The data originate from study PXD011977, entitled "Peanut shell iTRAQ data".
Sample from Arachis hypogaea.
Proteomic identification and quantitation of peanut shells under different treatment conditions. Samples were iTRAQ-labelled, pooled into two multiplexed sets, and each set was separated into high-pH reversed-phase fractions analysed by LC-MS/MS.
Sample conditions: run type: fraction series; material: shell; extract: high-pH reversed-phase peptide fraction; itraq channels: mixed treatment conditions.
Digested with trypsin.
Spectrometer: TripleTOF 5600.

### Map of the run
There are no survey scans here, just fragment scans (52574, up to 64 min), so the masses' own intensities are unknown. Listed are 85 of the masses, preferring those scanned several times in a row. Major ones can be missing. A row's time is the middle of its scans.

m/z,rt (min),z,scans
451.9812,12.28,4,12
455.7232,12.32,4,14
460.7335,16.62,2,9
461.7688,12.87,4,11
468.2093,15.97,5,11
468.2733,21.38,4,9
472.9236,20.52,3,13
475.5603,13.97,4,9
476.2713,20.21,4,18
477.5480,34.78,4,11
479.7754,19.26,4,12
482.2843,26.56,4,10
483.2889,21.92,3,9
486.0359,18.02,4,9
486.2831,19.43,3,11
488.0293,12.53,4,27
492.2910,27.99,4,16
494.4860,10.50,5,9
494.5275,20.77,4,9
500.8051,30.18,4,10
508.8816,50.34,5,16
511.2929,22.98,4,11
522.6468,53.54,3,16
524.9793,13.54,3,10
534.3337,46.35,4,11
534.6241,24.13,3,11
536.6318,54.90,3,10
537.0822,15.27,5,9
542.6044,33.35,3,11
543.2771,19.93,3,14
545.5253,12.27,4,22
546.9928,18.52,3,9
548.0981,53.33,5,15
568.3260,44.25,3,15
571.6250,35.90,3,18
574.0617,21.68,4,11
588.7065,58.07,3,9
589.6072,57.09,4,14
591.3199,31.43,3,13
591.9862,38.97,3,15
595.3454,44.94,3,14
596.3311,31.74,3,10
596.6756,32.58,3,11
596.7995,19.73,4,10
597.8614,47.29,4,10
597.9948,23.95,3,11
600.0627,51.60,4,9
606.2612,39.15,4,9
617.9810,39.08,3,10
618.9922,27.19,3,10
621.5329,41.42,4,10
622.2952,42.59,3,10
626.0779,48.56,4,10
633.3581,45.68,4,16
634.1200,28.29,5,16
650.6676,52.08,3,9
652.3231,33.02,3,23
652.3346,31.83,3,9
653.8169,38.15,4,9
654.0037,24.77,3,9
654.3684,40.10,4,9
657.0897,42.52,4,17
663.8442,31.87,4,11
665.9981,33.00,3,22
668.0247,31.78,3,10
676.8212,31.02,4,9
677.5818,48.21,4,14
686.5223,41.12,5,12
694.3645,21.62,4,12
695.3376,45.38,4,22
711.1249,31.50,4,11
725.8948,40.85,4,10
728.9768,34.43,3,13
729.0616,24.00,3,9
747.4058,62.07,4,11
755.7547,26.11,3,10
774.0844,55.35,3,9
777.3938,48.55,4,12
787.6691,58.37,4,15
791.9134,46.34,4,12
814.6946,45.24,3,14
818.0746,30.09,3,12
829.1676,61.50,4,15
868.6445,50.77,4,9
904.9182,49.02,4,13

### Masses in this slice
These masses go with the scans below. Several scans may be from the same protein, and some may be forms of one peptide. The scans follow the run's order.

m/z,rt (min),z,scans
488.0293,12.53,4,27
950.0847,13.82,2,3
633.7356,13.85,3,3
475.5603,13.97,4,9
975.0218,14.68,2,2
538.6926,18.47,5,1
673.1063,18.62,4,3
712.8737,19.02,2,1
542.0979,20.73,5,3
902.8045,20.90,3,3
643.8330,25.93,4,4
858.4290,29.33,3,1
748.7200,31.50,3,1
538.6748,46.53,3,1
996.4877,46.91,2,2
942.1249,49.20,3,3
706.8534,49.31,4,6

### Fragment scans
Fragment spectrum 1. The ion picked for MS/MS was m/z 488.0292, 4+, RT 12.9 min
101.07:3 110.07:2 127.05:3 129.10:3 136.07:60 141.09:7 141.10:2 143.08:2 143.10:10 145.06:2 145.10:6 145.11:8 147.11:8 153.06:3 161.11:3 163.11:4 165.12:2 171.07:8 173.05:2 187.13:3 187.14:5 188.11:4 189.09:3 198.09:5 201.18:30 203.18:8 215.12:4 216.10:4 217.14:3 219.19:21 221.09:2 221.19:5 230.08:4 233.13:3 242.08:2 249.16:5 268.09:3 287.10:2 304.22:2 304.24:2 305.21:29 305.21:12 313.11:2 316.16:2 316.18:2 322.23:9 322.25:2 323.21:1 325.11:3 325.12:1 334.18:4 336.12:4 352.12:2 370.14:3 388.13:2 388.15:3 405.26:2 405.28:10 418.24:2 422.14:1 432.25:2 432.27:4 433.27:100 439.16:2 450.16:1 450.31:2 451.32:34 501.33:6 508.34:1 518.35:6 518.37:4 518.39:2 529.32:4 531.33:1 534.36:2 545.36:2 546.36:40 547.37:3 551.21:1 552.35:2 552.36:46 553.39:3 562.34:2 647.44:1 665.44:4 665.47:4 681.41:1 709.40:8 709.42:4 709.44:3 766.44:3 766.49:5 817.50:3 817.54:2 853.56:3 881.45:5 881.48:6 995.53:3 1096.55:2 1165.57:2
Peptide call: [iTRAQ8plex]-QLYGDNTSTITK[iTRAQ8plex], near certain, 99%
Source protein: Lipoxygenase (Ahy_A09g045482, A0A445BMH6)
Peak labels:
ion	m/z
immonium Q	101.07
immonium Y	136.07
GD-28 internal	145.06
TS-18 internal	171.07
GD internal	173.05
TS internal	189.09
NT-18 internal	198.09
NT internal	216.10
YG internal	221.09
DN internal	230.08
GDN internal	287.10
cleaved tag	305.21
LYG internal	334.18
YGD internal	336.12
a1	405.28
b1	433.27
y1	451.32
a2	518.35
b2-17	529.32
y2-18	534.36
b2	546.36
y2	552.36
y3-18	647.44
y3	665.44
b3	709.42
b4	766.44
y4	766.49
b5	881.48
b6	995.53
b7	1096.55
b8-18	1165.57

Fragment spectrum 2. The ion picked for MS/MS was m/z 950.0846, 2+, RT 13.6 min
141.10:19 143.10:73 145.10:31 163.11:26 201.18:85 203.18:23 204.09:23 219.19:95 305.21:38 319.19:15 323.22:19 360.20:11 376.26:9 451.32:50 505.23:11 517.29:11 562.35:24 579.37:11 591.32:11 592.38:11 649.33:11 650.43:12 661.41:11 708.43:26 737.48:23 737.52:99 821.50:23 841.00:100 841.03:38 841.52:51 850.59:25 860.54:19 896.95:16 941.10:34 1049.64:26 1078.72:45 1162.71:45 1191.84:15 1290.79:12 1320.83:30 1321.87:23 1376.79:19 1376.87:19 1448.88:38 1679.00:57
Peptide call: [iTRAQ8plex]-K[iTRAQ8plex]LVEIEQK[iTRAQ8plex], near certain, 98%
Source protein: Lipoxygenase (Ahy_A09g045482, A0A445BMH6)
Peak labels:
ion	m/z
cleaved tag	305.21
y1	451.32
y2-17	562.35
y2	579.37
y3	708.43
b1	737.52
y4	821.50
b2	850.59
p-18^2+	941.10
y6	1049.64
b4	1078.72
y7	1162.71
b6	1320.83
b7	1448.88

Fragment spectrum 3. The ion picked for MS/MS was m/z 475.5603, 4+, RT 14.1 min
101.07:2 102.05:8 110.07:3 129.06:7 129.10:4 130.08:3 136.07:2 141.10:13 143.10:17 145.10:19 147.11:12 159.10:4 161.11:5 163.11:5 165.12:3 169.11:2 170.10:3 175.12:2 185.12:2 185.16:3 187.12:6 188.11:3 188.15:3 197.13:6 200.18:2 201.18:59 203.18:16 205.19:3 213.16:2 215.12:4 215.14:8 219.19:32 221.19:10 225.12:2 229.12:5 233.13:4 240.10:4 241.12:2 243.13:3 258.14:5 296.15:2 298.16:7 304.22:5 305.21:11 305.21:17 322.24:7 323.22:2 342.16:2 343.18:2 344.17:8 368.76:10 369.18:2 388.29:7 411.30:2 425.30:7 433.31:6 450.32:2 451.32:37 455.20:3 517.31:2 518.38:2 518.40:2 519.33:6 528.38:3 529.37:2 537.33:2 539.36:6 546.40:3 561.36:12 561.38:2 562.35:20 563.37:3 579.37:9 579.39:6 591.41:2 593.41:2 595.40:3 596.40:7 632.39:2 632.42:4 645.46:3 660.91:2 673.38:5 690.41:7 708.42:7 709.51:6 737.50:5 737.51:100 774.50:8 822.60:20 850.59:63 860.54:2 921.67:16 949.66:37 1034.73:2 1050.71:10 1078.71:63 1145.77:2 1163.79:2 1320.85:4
Same neutral mass as scan 2, in a different charge state. Shared peaks include scan 2's b1, b2, b4, b6, y1, y2 and y3.
Peptide call: [iTRAQ8plex]-K[iTRAQ8plex]LVEIEQK[iTRAQ8plex], near certain, 99%
Source protein: Lipoxygenase (Ahy_A09g045482, A0A445BMH6)
Peak labels:
ion	m/z
LV-28 internal	185.16
LV internal	213.16
EI-28 internal	215.14
EI-18 internal	225.12
EI internal	243.13
cleaved tag	305.21
y1-18	433.31
y1	451.32
y2-18	561.36
y2-17	562.35
y2	579.37
b5^2+	596.40
y3-18	690.41
y3	708.42
a1	709.51
b1	737.51
a2	822.60
b2	850.59
a3	921.67
b3	949.66
a4	1050.71
b4	1078.71
b6	1320.85

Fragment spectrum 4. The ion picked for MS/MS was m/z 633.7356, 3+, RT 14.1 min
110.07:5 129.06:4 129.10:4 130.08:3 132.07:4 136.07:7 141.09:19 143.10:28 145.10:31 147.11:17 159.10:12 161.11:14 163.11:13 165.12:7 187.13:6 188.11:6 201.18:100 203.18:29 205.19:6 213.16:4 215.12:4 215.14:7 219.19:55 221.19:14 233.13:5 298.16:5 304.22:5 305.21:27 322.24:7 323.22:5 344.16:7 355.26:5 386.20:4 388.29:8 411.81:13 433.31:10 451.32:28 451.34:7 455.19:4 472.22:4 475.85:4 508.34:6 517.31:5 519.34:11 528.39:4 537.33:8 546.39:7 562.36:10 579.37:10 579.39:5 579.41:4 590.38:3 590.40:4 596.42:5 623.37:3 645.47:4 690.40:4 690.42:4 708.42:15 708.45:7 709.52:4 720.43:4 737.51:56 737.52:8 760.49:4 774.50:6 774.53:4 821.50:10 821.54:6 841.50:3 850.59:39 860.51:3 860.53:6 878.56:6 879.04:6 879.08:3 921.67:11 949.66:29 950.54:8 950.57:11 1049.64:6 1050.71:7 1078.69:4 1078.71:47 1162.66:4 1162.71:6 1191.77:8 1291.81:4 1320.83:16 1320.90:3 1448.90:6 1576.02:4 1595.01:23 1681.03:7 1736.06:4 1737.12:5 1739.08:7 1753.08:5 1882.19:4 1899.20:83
The same neutral mass as scan 3, in a different charge state and at about the same time. Shared peaks include that scan's b1, b2, b3, b4, b6, y1, y2 and y3.
Peptide call: [iTRAQ8plex]-K[iTRAQ8plex]LVEIEQK[iTRAQ8plex], near certain, 99%
Source protein: Lipoxygenase (Ahy_A09g045482, A0A445BMH6)
Peak labels:
ion	m/z
cleaved tag	305.21
y1-18	433.31
y1	451.32
y2	579.37
y3-18	690.40
y3	708.42
a1	709.52
b1	737.51
y4	821.50
b2	850.59
a3	921.67
b3	949.66
y5	950.54
a4	1050.71
b4	1078.71
y7	1162.71
b5	1191.77
b6	1320.83
b7	1448.90
p	1899.20

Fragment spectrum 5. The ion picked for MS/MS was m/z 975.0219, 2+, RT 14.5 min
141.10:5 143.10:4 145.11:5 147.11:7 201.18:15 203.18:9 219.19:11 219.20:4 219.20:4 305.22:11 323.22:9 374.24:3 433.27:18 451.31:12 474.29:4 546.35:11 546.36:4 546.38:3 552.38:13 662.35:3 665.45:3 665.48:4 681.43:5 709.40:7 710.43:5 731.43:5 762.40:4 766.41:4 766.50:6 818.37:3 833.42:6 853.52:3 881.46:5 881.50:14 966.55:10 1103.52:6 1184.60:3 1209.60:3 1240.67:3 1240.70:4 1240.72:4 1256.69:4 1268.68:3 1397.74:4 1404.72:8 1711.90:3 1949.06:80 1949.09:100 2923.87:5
Same neutral mass as scan 1, at another charge, but 2 min later. Recurring here: that scan's b1, b2, b5, y1, y3 and y4.
Peptide call: [iTRAQ8plex]-QLYGDNTSTITK[iTRAQ8plex], near certain, 99%
Source protein: Lipoxygenase (Ahy_A09g045482, A0A445BMH6)
Peak labels:
ion	m/z
b1	433.27
y1	451.31
b2	546.36
y3	665.45
a3	681.43
y4	766.50
y5	853.52
b5	881.46
p-17^2+	966.55
y9	1240.67
b10	1397.74

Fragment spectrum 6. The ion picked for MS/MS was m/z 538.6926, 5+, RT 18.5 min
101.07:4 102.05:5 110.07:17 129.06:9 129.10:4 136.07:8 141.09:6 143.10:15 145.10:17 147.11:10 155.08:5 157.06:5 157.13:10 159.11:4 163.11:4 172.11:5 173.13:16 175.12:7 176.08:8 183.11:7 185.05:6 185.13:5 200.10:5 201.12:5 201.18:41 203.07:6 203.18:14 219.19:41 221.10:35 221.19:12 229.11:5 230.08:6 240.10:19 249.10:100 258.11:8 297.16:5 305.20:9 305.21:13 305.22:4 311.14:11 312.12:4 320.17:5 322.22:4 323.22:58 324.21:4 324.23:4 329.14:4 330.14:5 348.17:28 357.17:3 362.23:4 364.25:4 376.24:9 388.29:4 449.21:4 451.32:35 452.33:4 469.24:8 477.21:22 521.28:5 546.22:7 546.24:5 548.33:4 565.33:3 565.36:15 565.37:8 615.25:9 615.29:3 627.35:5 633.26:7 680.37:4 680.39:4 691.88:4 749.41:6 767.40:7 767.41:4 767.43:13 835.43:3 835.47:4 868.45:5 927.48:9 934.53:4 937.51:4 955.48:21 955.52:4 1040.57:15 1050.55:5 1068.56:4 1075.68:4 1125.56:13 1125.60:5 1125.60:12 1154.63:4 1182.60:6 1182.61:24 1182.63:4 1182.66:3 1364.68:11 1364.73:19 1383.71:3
Peptide call: [iTRAQ8plex]-Q[Ammonia-loss]HVESSLGGVTVEEAISNNK[iTRAQ8plex], long shot, 35%; something else, likely, 65%
Source protein: Lipoxygenase (Ahy_A09g045482, A0A445BMH6) (or a close relative), if the peptide is right
Peak labels:
ion	m/z
immonium H	110.07
y1	451.32
b6-18^2+	469.24
y2-17	548.33
y2	565.36
b11^2+	691.88
y4-17	749.41
b5	868.45
a6	927.48
b6	955.48
a7	1040.57
b7-18	1050.55
b7	1068.56
b8	1125.60
b9	1182.61
b11-18	1364.73

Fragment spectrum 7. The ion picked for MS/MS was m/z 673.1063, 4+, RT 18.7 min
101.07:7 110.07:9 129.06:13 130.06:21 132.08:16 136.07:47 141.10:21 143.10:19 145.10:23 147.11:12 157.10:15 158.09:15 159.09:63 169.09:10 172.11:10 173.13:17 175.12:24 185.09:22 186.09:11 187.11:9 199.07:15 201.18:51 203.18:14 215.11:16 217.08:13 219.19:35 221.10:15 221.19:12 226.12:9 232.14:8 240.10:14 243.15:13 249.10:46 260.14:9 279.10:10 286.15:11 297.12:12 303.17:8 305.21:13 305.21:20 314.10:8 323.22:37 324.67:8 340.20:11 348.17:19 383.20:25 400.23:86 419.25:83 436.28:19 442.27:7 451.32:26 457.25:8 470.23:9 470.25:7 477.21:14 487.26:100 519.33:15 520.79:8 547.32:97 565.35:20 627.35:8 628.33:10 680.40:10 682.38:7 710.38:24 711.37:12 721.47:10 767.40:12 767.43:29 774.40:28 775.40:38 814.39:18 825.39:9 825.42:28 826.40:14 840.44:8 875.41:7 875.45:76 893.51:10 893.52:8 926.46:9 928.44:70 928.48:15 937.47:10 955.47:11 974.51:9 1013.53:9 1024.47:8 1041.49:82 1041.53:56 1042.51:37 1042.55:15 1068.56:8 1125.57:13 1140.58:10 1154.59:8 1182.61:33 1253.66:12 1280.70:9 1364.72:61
Peptide call: [iTRAQ8plex]-Q[Ammonia-loss]HVESSLGGVTVEEAISNNK[iTRAQ8plex], long shot, 25%; [iTRAQ8plex]-QHVESSLGGVTVEEAISN[Ammonia-loss]NK[iTRAQ8plex], long shot, 5%; something else, likely, 70%
Source protein: Lipoxygenase (Ahy_A09g045482, A0A445BMH6) (or a close relative), if the peptide is right
Peak labels, taking the likeliest candidate:
ion	m/z
immonium H	110.07
cleaved tag	305.21
y3^2+	340.20
y1	451.32
y2	565.35
y12-17^2+	774.40
b6-18	937.47
b6	955.47
b7	1068.56
b8	1125.57
a9	1154.59
b9	1182.61
b11-18	1364.72

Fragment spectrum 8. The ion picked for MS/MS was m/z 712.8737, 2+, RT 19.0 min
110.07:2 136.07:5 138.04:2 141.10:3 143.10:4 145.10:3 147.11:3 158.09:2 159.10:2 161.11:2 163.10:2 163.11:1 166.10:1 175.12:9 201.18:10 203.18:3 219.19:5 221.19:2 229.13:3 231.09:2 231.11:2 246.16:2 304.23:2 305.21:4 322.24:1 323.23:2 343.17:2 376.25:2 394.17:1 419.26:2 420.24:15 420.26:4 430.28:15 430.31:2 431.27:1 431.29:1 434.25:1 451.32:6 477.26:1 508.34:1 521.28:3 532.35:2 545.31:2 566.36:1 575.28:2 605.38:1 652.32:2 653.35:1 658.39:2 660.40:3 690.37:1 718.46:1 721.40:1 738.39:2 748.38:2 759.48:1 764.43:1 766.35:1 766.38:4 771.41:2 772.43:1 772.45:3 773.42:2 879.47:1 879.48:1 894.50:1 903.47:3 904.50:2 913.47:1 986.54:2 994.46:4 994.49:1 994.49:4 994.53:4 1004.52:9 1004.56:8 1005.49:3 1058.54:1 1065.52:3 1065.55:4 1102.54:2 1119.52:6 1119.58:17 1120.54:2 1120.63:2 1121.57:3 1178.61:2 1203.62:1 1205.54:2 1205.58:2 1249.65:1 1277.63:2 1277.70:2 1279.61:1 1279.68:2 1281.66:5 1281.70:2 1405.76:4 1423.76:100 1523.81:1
Peptide call: [iTRAQ8plex]-DTMNIN[Deamidated]ALAR with an M+1 precursor, very likely, 90%
Source protein: Lipoxygenase (Ahy_A09g045482, A0A445BMH6)
Peak labels:
ion	m/z
y1-17	158.09
y1	175.12
y2-17	229.13
y2	246.16
NIN[Deamidated] internal	343.17
b1	420.24
y4	430.28
b2	521.28
y5	545.31
b3	652.32
y6	658.39
b4	766.38
y7	772.43
y7 M+1	773.42
b5	879.47
y8	903.47
b6	994.49
y9	1004.52
b7	1065.52
b8	1178.61
b9	1249.65
p	1423.76

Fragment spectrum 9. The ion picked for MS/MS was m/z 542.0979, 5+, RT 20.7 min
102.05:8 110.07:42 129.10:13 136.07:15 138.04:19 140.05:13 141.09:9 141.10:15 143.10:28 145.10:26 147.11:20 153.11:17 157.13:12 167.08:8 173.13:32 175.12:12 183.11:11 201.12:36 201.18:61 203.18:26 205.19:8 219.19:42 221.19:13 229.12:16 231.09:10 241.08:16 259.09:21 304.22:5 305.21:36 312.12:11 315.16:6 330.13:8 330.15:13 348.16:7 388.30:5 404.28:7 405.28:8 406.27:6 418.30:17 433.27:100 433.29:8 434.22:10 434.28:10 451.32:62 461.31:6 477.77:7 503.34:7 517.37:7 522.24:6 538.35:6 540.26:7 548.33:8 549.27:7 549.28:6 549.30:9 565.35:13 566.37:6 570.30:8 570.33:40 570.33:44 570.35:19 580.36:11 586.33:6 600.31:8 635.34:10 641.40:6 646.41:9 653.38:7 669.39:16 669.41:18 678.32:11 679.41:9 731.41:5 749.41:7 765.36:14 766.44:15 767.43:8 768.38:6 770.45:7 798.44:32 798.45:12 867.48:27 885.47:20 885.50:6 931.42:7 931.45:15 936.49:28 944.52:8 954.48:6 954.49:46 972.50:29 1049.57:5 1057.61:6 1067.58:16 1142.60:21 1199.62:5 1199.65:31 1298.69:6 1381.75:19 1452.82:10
Peptide call: [iTRAQ8plex]-QHVESSLGGVTVEEAISNNK[iTRAQ8plex], very likely, 95%
Source protein: Lipoxygenase (Ahy_A09g045482, A0A445BMH6) (or a close relative)
Peak labels:
ion	m/z
immonium E	102.05
immonium H	110.07
cleaved tag	305.21
ISN internal	315.16
EEA internal	330.13
a1	405.28
b1	433.27
y1-17	434.28
y1	451.32
y2-17	548.33
y2	565.35
b2	570.33
b9^2+	600.31
a3	641.40
b3	669.39
y3	679.41
y4-17	749.41
y4	766.44
b4	798.44
b5	885.47
b6-18	954.49
b6	972.50
b7-18	1067.58
b8	1142.60
b9	1199.62
b10	1298.69
b11-18	1381.75

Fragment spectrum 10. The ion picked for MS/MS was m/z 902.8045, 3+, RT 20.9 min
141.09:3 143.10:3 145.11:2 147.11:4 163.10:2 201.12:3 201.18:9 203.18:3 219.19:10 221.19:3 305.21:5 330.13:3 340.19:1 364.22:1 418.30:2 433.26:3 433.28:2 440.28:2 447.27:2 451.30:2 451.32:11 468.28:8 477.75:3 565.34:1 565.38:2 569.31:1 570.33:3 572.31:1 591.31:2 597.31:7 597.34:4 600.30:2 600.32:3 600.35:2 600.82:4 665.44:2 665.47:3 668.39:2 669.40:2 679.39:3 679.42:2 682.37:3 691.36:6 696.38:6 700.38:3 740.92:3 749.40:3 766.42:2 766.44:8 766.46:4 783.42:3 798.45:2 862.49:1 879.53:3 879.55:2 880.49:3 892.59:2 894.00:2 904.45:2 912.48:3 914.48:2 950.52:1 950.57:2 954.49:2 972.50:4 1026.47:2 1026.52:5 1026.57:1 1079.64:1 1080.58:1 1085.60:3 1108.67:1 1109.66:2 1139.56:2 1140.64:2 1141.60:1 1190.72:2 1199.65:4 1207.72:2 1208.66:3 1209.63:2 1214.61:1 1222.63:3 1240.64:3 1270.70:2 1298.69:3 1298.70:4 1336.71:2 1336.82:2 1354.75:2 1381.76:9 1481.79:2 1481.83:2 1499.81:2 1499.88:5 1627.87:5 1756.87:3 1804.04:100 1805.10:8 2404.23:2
The same neutral mass as scan 9, in a different charge state and at about the same time. Shared peaks include that scan's b4, b6, b9, b9^2+, b10, y1, y3 and y4.
Peptide call: [iTRAQ8plex]-QHVESSLGGVTVEEAISNNK[iTRAQ8plex], near certain, 99%
Source protein: Lipoxygenase (Ahy_A09g045482, A0A445BMH6) (or a close relative)
Peak labels:
ion	m/z
b1	433.28
y1	451.32
b6-18^2+	477.75
b2	570.33
b9-18^2+	591.31
b9^2+	600.32
b3	669.40
y3	679.42
b11-18^2+	691.36
y10-17^2+	696.38
b11^2+	700.38
b12-18^2+	740.92
y4-17	749.40
y4	766.44
b4	798.45
y5-17	862.49
y5	879.53
b15^2+	914.48
y6	950.57
b6-18	954.49
b6	972.50
b7	1085.60
b9	1199.65
y8	1208.66
b10	1298.70
b11-18	1381.76
b12-17	1481.79
b13	1627.87
b14	1756.87

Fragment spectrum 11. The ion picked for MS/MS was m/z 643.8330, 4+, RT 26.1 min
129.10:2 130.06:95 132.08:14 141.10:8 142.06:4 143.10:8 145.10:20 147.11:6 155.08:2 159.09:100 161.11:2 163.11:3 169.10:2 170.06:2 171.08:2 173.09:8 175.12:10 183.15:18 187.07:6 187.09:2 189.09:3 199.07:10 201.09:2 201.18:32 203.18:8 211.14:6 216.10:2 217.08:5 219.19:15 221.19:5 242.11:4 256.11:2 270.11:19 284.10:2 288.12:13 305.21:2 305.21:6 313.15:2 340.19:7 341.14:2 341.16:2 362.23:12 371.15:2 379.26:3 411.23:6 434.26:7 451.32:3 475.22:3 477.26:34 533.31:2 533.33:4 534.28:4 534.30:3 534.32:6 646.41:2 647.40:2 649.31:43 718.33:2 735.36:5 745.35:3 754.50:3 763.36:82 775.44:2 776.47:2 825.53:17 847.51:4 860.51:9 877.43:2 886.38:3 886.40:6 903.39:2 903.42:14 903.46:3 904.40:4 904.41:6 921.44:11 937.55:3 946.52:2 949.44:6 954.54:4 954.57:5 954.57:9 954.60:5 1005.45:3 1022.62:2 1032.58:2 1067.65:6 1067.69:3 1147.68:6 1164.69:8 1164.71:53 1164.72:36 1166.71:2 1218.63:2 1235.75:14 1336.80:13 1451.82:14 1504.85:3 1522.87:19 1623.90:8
Peptide call: [iTRAQ8plex]-GDGDNWTADTAPIEAFK[iTRAQ8plex]R, near certain, 99%
Source protein: Lipoxygenase (Ahy_A09g045482, A0A445BMH6)
Peak labels:
ion	m/z
TA-28 internal	145.10
TA-18 internal	155.08
immonium W	159.09
AP internal	169.10
TA internal	173.09
y1	175.12
PI-28 internal	183.15
AD internal	187.07
DT-28 internal	189.09
DT-18 internal	199.07
EA internal	201.09
PI internal	211.14
DT internal	217.08
TAD-18 internal	270.11
TAD internal	288.12
cleaved tag	305.21
PIE internal	340.19
b1	362.23
b2	477.26
b3	534.28
y6^2+	534.32
b4	649.31
a5	735.36
b5-18	745.35
y3	754.50
b5	763.36
y4	825.53
a6	921.44
y5-17	937.55
b6	949.44
y5	954.57
y6	1067.65
y7-17	1147.68
y7	1164.71
y8	1235.75
y9	1336.80
y10	1451.82
y11-18	1504.85
y11	1522.87
y12	1623.90

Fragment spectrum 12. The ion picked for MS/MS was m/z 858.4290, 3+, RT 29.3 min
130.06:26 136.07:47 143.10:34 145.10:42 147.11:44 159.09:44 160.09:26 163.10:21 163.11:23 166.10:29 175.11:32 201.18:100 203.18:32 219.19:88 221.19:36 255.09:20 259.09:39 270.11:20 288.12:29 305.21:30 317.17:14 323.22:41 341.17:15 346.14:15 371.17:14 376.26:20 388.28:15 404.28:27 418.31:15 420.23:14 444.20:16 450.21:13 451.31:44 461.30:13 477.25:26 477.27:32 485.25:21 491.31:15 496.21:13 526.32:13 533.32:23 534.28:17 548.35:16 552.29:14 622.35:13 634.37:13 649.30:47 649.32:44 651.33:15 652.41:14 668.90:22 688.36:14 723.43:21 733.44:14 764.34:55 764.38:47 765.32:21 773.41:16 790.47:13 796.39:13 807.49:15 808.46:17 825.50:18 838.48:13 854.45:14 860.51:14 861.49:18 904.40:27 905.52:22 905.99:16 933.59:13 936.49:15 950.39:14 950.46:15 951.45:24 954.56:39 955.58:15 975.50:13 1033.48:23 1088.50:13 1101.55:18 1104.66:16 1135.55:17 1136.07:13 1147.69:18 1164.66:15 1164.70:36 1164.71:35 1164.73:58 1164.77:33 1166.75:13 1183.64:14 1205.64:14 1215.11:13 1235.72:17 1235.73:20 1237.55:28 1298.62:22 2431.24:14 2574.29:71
Relative to scan 11, this peptide measures about 0.96 Da heavier. The peaks in common include that scan's b2, b3, b4, y5, y7 and y8.
Peptide call: [iTRAQ8plex]-GDGDN[Deamidated]WTADTAPIEAFK[iTRAQ8plex]R, likely, 80%; something else, long shot, 20%
Source protein: Lipoxygenase (Ahy_A09g045482, A0A445BMH6), if the peptide is right
Peak labels:
ion	m/z
immonium W	159.09
b2	477.27
b3	534.28
b4	649.30
y9^2+	668.90
b5	764.34
y5	954.56
y7-17	1147.69
y7	1164.70
y8	1235.73
b9	1237.55

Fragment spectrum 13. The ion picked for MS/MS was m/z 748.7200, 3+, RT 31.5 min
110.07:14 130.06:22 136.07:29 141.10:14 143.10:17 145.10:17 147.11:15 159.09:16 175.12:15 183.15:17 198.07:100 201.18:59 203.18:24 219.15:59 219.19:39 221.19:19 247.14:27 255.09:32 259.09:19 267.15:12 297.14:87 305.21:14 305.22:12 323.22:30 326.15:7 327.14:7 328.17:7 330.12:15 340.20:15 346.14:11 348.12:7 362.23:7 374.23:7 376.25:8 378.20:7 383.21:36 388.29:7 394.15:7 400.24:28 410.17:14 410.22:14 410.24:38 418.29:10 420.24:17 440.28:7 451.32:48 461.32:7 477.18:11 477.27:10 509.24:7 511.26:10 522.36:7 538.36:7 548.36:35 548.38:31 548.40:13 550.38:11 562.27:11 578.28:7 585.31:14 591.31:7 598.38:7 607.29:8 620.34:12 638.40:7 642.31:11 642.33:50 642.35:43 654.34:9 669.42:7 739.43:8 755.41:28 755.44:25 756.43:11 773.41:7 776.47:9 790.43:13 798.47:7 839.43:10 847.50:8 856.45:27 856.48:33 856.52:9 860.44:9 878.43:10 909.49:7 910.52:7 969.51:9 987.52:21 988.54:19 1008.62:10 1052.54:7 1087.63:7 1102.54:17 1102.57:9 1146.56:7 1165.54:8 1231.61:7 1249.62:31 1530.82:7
Compared with scan 11, the neutral mass is about 328.16 Da lighter. Shared peaks include scan 11's b1 and b2. Moved by the same mass: that scan's y9 to 1008.62 (y6 here).
Peptide call: [iTRAQ8plex]-GDNWTADTAPIEAFK[iTRAQ8plex], very likely, 90%
Source protein: Lipoxygenase (Ahy_A09g045482, A0A445BMH6)
Peak labels:
ion	m/z
immonium W	159.09
b1	362.23
y1	451.32
b2	477.27
b3	591.31
y2	598.38
y3	669.42
y4	798.47
b5-18	860.44
b5	878.43
y6	1008.62
b8	1165.54

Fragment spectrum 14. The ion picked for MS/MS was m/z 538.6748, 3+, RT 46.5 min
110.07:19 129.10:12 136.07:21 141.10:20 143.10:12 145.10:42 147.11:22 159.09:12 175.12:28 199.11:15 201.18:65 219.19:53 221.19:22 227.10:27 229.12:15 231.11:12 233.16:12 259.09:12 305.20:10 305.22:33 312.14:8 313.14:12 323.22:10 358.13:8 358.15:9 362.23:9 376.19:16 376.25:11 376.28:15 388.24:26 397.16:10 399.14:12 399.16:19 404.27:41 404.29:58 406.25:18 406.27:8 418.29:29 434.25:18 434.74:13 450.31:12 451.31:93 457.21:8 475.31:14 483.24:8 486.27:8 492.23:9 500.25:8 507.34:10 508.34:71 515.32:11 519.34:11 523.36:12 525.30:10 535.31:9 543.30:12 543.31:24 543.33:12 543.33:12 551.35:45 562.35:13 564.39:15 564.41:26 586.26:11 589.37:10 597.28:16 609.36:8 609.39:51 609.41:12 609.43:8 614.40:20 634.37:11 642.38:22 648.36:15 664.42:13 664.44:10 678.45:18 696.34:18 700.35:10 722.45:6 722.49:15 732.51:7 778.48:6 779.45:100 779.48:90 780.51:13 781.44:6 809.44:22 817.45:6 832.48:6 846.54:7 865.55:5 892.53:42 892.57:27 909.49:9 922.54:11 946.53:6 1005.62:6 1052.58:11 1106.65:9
Peptide call: [iTRAQ8plex]-VFLN[Deamidated]IITGK[iTRAQ8plex], very likely, 95%
Source protein: Lipoxygenase (Ahy_A09g045482, A0A445BMH6)
Peak labels:
ion	m/z
y3^2+	305.20
FLN[Deamidated] internal	376.19
a1	376.28
b1	404.29
y1	451.31
y2	508.34
a2	523.36
b2	551.35
y3	609.39
b3	664.44
y4	722.49
b4	779.45
b5	892.53
b6	1005.62

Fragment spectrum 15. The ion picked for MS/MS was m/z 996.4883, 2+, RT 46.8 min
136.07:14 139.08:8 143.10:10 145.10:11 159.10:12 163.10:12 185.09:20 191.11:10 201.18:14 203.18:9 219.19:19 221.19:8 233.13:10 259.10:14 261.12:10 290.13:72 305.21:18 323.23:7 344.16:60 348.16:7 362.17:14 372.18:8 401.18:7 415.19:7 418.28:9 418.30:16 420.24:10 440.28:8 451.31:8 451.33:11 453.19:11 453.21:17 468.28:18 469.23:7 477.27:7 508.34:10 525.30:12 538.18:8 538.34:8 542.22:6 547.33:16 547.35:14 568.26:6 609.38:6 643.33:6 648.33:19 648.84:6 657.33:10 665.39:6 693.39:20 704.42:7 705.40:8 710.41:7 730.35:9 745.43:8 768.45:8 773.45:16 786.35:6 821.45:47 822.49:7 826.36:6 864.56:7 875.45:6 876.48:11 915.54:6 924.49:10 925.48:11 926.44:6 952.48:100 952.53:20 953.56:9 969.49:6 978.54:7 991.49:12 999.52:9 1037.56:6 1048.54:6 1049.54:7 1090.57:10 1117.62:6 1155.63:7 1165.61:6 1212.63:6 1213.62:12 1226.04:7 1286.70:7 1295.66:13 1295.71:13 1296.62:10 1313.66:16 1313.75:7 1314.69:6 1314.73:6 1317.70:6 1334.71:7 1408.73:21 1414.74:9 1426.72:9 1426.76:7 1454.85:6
Peptide call: [iTRAQ8plex]-YGPAQMPYTLLYPSS, near certain, 99%
Source protein: Lipoxygenase (Ahy_A09g045482, A0A445BMH6)
Peak labels:
ion	m/z
immonium Y	136.07
y3	290.13
cleaved tag	305.21
PYT-18 internal	344.16
YPS internal	348.16
PYT internal	362.17
a1	440.28
b1	468.28
b2	525.30
a4	665.39
b4	693.39
b5	821.45
a6	924.49
y8-18	925.48
b6	952.48
b7	1049.54
b9-18	1295.66
b9-17	1296.62
b9	1313.66
b10-18	1408.73
b10	1426.72

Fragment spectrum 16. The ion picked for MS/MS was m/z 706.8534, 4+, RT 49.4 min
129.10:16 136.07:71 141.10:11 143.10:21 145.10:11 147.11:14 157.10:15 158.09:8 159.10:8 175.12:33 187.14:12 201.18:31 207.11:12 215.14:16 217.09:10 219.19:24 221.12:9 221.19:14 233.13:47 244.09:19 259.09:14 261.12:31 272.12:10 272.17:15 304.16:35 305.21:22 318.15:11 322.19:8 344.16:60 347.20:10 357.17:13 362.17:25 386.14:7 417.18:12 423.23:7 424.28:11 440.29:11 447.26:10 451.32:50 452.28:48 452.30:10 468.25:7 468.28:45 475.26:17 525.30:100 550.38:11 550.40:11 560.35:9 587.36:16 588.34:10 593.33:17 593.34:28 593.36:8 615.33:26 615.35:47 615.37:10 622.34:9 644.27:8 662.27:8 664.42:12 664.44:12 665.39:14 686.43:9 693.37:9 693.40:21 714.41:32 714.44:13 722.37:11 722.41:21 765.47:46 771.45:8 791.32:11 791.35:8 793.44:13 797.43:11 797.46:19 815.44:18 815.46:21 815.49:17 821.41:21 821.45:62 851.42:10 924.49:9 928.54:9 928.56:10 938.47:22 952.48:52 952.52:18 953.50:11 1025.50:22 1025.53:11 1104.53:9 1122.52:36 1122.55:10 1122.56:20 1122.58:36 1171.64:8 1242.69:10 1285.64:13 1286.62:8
Compared with scan 15, this peptide measures about 832.42 Da heavier. The peaks in common include scan 15's b1, b2, b4, b5 and b6. Moved by the same mass: scan 15's y3 to 1122.55 (y10 here).
Peptide call: [iTRAQ8plex]-YGPAQMPYTLLYPSSEEGLTFR, near certain, 99%
Source protein: Lipoxygenase (Ahy_A09g045482, A0A445BMH6)
Peak labels:
ion	m/z
immonium Y	136.07
y1-17	158.09
y1	175.12
cleaved tag	305.21
y2	322.19
y3	423.23
a1	440.29
b1	468.28
PYTL internal	475.26
b2	525.30
PYTLL internal	588.34
y5	593.34
b3	622.34
a4	665.39
b4	693.40
y6	722.37
b5	821.45
y7	851.42
y8	938.47
b6	952.48
y9	1025.50
y10-18	1104.53
y10	1122.55

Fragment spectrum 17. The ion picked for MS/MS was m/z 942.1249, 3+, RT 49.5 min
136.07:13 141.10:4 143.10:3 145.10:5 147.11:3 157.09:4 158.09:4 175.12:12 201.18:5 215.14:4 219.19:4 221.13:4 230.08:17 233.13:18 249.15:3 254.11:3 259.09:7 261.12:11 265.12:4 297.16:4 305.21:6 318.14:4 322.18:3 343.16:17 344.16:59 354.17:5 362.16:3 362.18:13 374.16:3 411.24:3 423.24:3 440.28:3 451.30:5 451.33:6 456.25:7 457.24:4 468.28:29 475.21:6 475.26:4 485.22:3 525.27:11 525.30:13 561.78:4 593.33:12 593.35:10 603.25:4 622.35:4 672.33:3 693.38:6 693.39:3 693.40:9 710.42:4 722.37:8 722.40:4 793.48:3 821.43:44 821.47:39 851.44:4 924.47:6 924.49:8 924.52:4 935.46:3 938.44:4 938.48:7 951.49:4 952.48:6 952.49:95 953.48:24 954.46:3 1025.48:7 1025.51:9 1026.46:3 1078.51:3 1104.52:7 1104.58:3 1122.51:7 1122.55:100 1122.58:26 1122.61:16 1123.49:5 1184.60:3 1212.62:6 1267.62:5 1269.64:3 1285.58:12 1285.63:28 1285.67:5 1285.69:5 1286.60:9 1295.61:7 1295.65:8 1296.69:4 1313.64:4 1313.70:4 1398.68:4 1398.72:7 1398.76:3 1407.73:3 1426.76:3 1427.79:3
Same neutral mass as scan 16, at another charge and at about the same time. Shared peaks include that scan's b4, b5, b6, y1, y2, y7, y9 and y10.
Peptide call: [iTRAQ8plex]-YGPAQMPYTLLYPSSEEGLTFR, near certain, 99%
Source protein: Lipoxygenase (Ahy_A09g045482, A0A445BMH6)
Peak labels:
ion	m/z
immonium Y	136.07
y1-17	158.09
y1	175.12
PY-28 internal	233.13
EE internal	259.09
PY internal	261.12
YT internal	265.12
PAQ internal	297.16
y2	322.18
y3	423.24
a1	440.28
b1	468.28
b2	525.30
y10^2+	561.78
y5	593.33
b3	622.35
b4	693.39
y6	722.40
b5	821.43
y7	851.44
a6	924.49
b6-17	935.46
y8	938.44
b6	952.49
y9	1025.48
y10-18	1104.52
y10	1122.55
b8	1212.62
y11-18	1267.62
y11	1285.63
b9-18	1295.65
b9	1313.64
y12	1398.68
b10	1426.76

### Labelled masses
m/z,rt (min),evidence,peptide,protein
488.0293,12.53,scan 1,[iTRAQ8plex]-QLYGDNTSTITK[iTRAQ8plex],Lipoxygenase (A0A445BMH6)
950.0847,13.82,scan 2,[iTRAQ8plex]-K[iTRAQ8plex]LVEIEQK[iTRAQ8plex],Lipoxygenase (A0A445BMH6)
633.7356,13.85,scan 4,[iTRAQ8plex]-K[iTRAQ8plex]LVEIEQK[iTRAQ8plex],Lipoxygenase (A0A445BMH6)
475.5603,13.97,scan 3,[iTRAQ8plex]-K[iTRAQ8plex]LVEIEQK[iTRAQ8plex],Lipoxygenase (A0A445BMH6)
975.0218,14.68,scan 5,[iTRAQ8plex]-QLYGDNTSTITK[iTRAQ8plex],Lipoxygenase (A0A445BMH6)
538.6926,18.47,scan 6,[iTRAQ8plex]-Q[Ammonia-loss]HVESSLGGVTVEEAISNNK[iTRAQ8plex] (only a guess),"Lipoxygenase (A0A445BMH6) (or a close relative), if the peptide is right"
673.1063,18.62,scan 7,[iTRAQ8plex]-Q[Ammonia-loss]HVESSLGGVTVEEAISNNK[iTRAQ8plex] (only a guess),"Lipoxygenase (A0A445BMH6) (or a close relative), if the peptide is right"
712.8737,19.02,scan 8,[iTRAQ8plex]-DTMNIN[Deamidated]ALAR with an M+1 precursor,Lipoxygenase (A0A445BMH6)
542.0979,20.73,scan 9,[iTRAQ8plex]-QHVESSLGGVTVEEAISNNK[iTRAQ8plex],Lipoxygenase (A0A445BMH6) (or a close relative)
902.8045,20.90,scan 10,[iTRAQ8plex]-QHVESSLGGVTVEEAISNNK[iTRAQ8plex],Lipoxygenase (A0A445BMH6) (or a close relative)
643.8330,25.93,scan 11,[iTRAQ8plex]-GDGDNWTADTAPIEAFK[iTRAQ8plex]R,Lipoxygenase (A0A445BMH6)
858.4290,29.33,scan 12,[iTRAQ8plex]-GDGDN[Deamidated]WTADTAPIEAFK[iTRAQ8plex]R (uncertain),"Lipoxygenase (A0A445BMH6), if the peptide is right"
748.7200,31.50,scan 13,[iTRAQ8plex]-GDNWTADTAPIEAFK[iTRAQ8plex],Lipoxygenase (A0A445BMH6)
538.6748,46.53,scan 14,[iTRAQ8plex]-VFLN[Deamidated]IITGK[iTRAQ8plex],Lipoxygenase (A0A445BMH6)
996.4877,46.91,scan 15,[iTRAQ8plex]-YGPAQMPYTLLYPSS,Lipoxygenase (A0A445BMH6)
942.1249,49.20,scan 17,[iTRAQ8plex]-YGPAQMPYTLLYPSSEEGLTFR,Lipoxygenase (A0A445BMH6)
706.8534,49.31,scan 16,[iTRAQ8plex]-YGPAQMPYTLLYPSSEEGLTFR,Lipoxygenase (A0A445BMH6)

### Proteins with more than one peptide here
- Scans 1, 2, 3, 4, 5, 8, 9, 10, 11, 13, 14, 15, 16 and 17: 9 peptides of Lipoxygenase (Ahy_A09g045482, A0A445BMH6). These scans cover residues 401-432, 562-571, 761-769, 796-813, 817-824 and 838-859 of its 867 residues. 1 of the peptides could also come from a close relative. Scans 6, 7 and 12 may belong here too.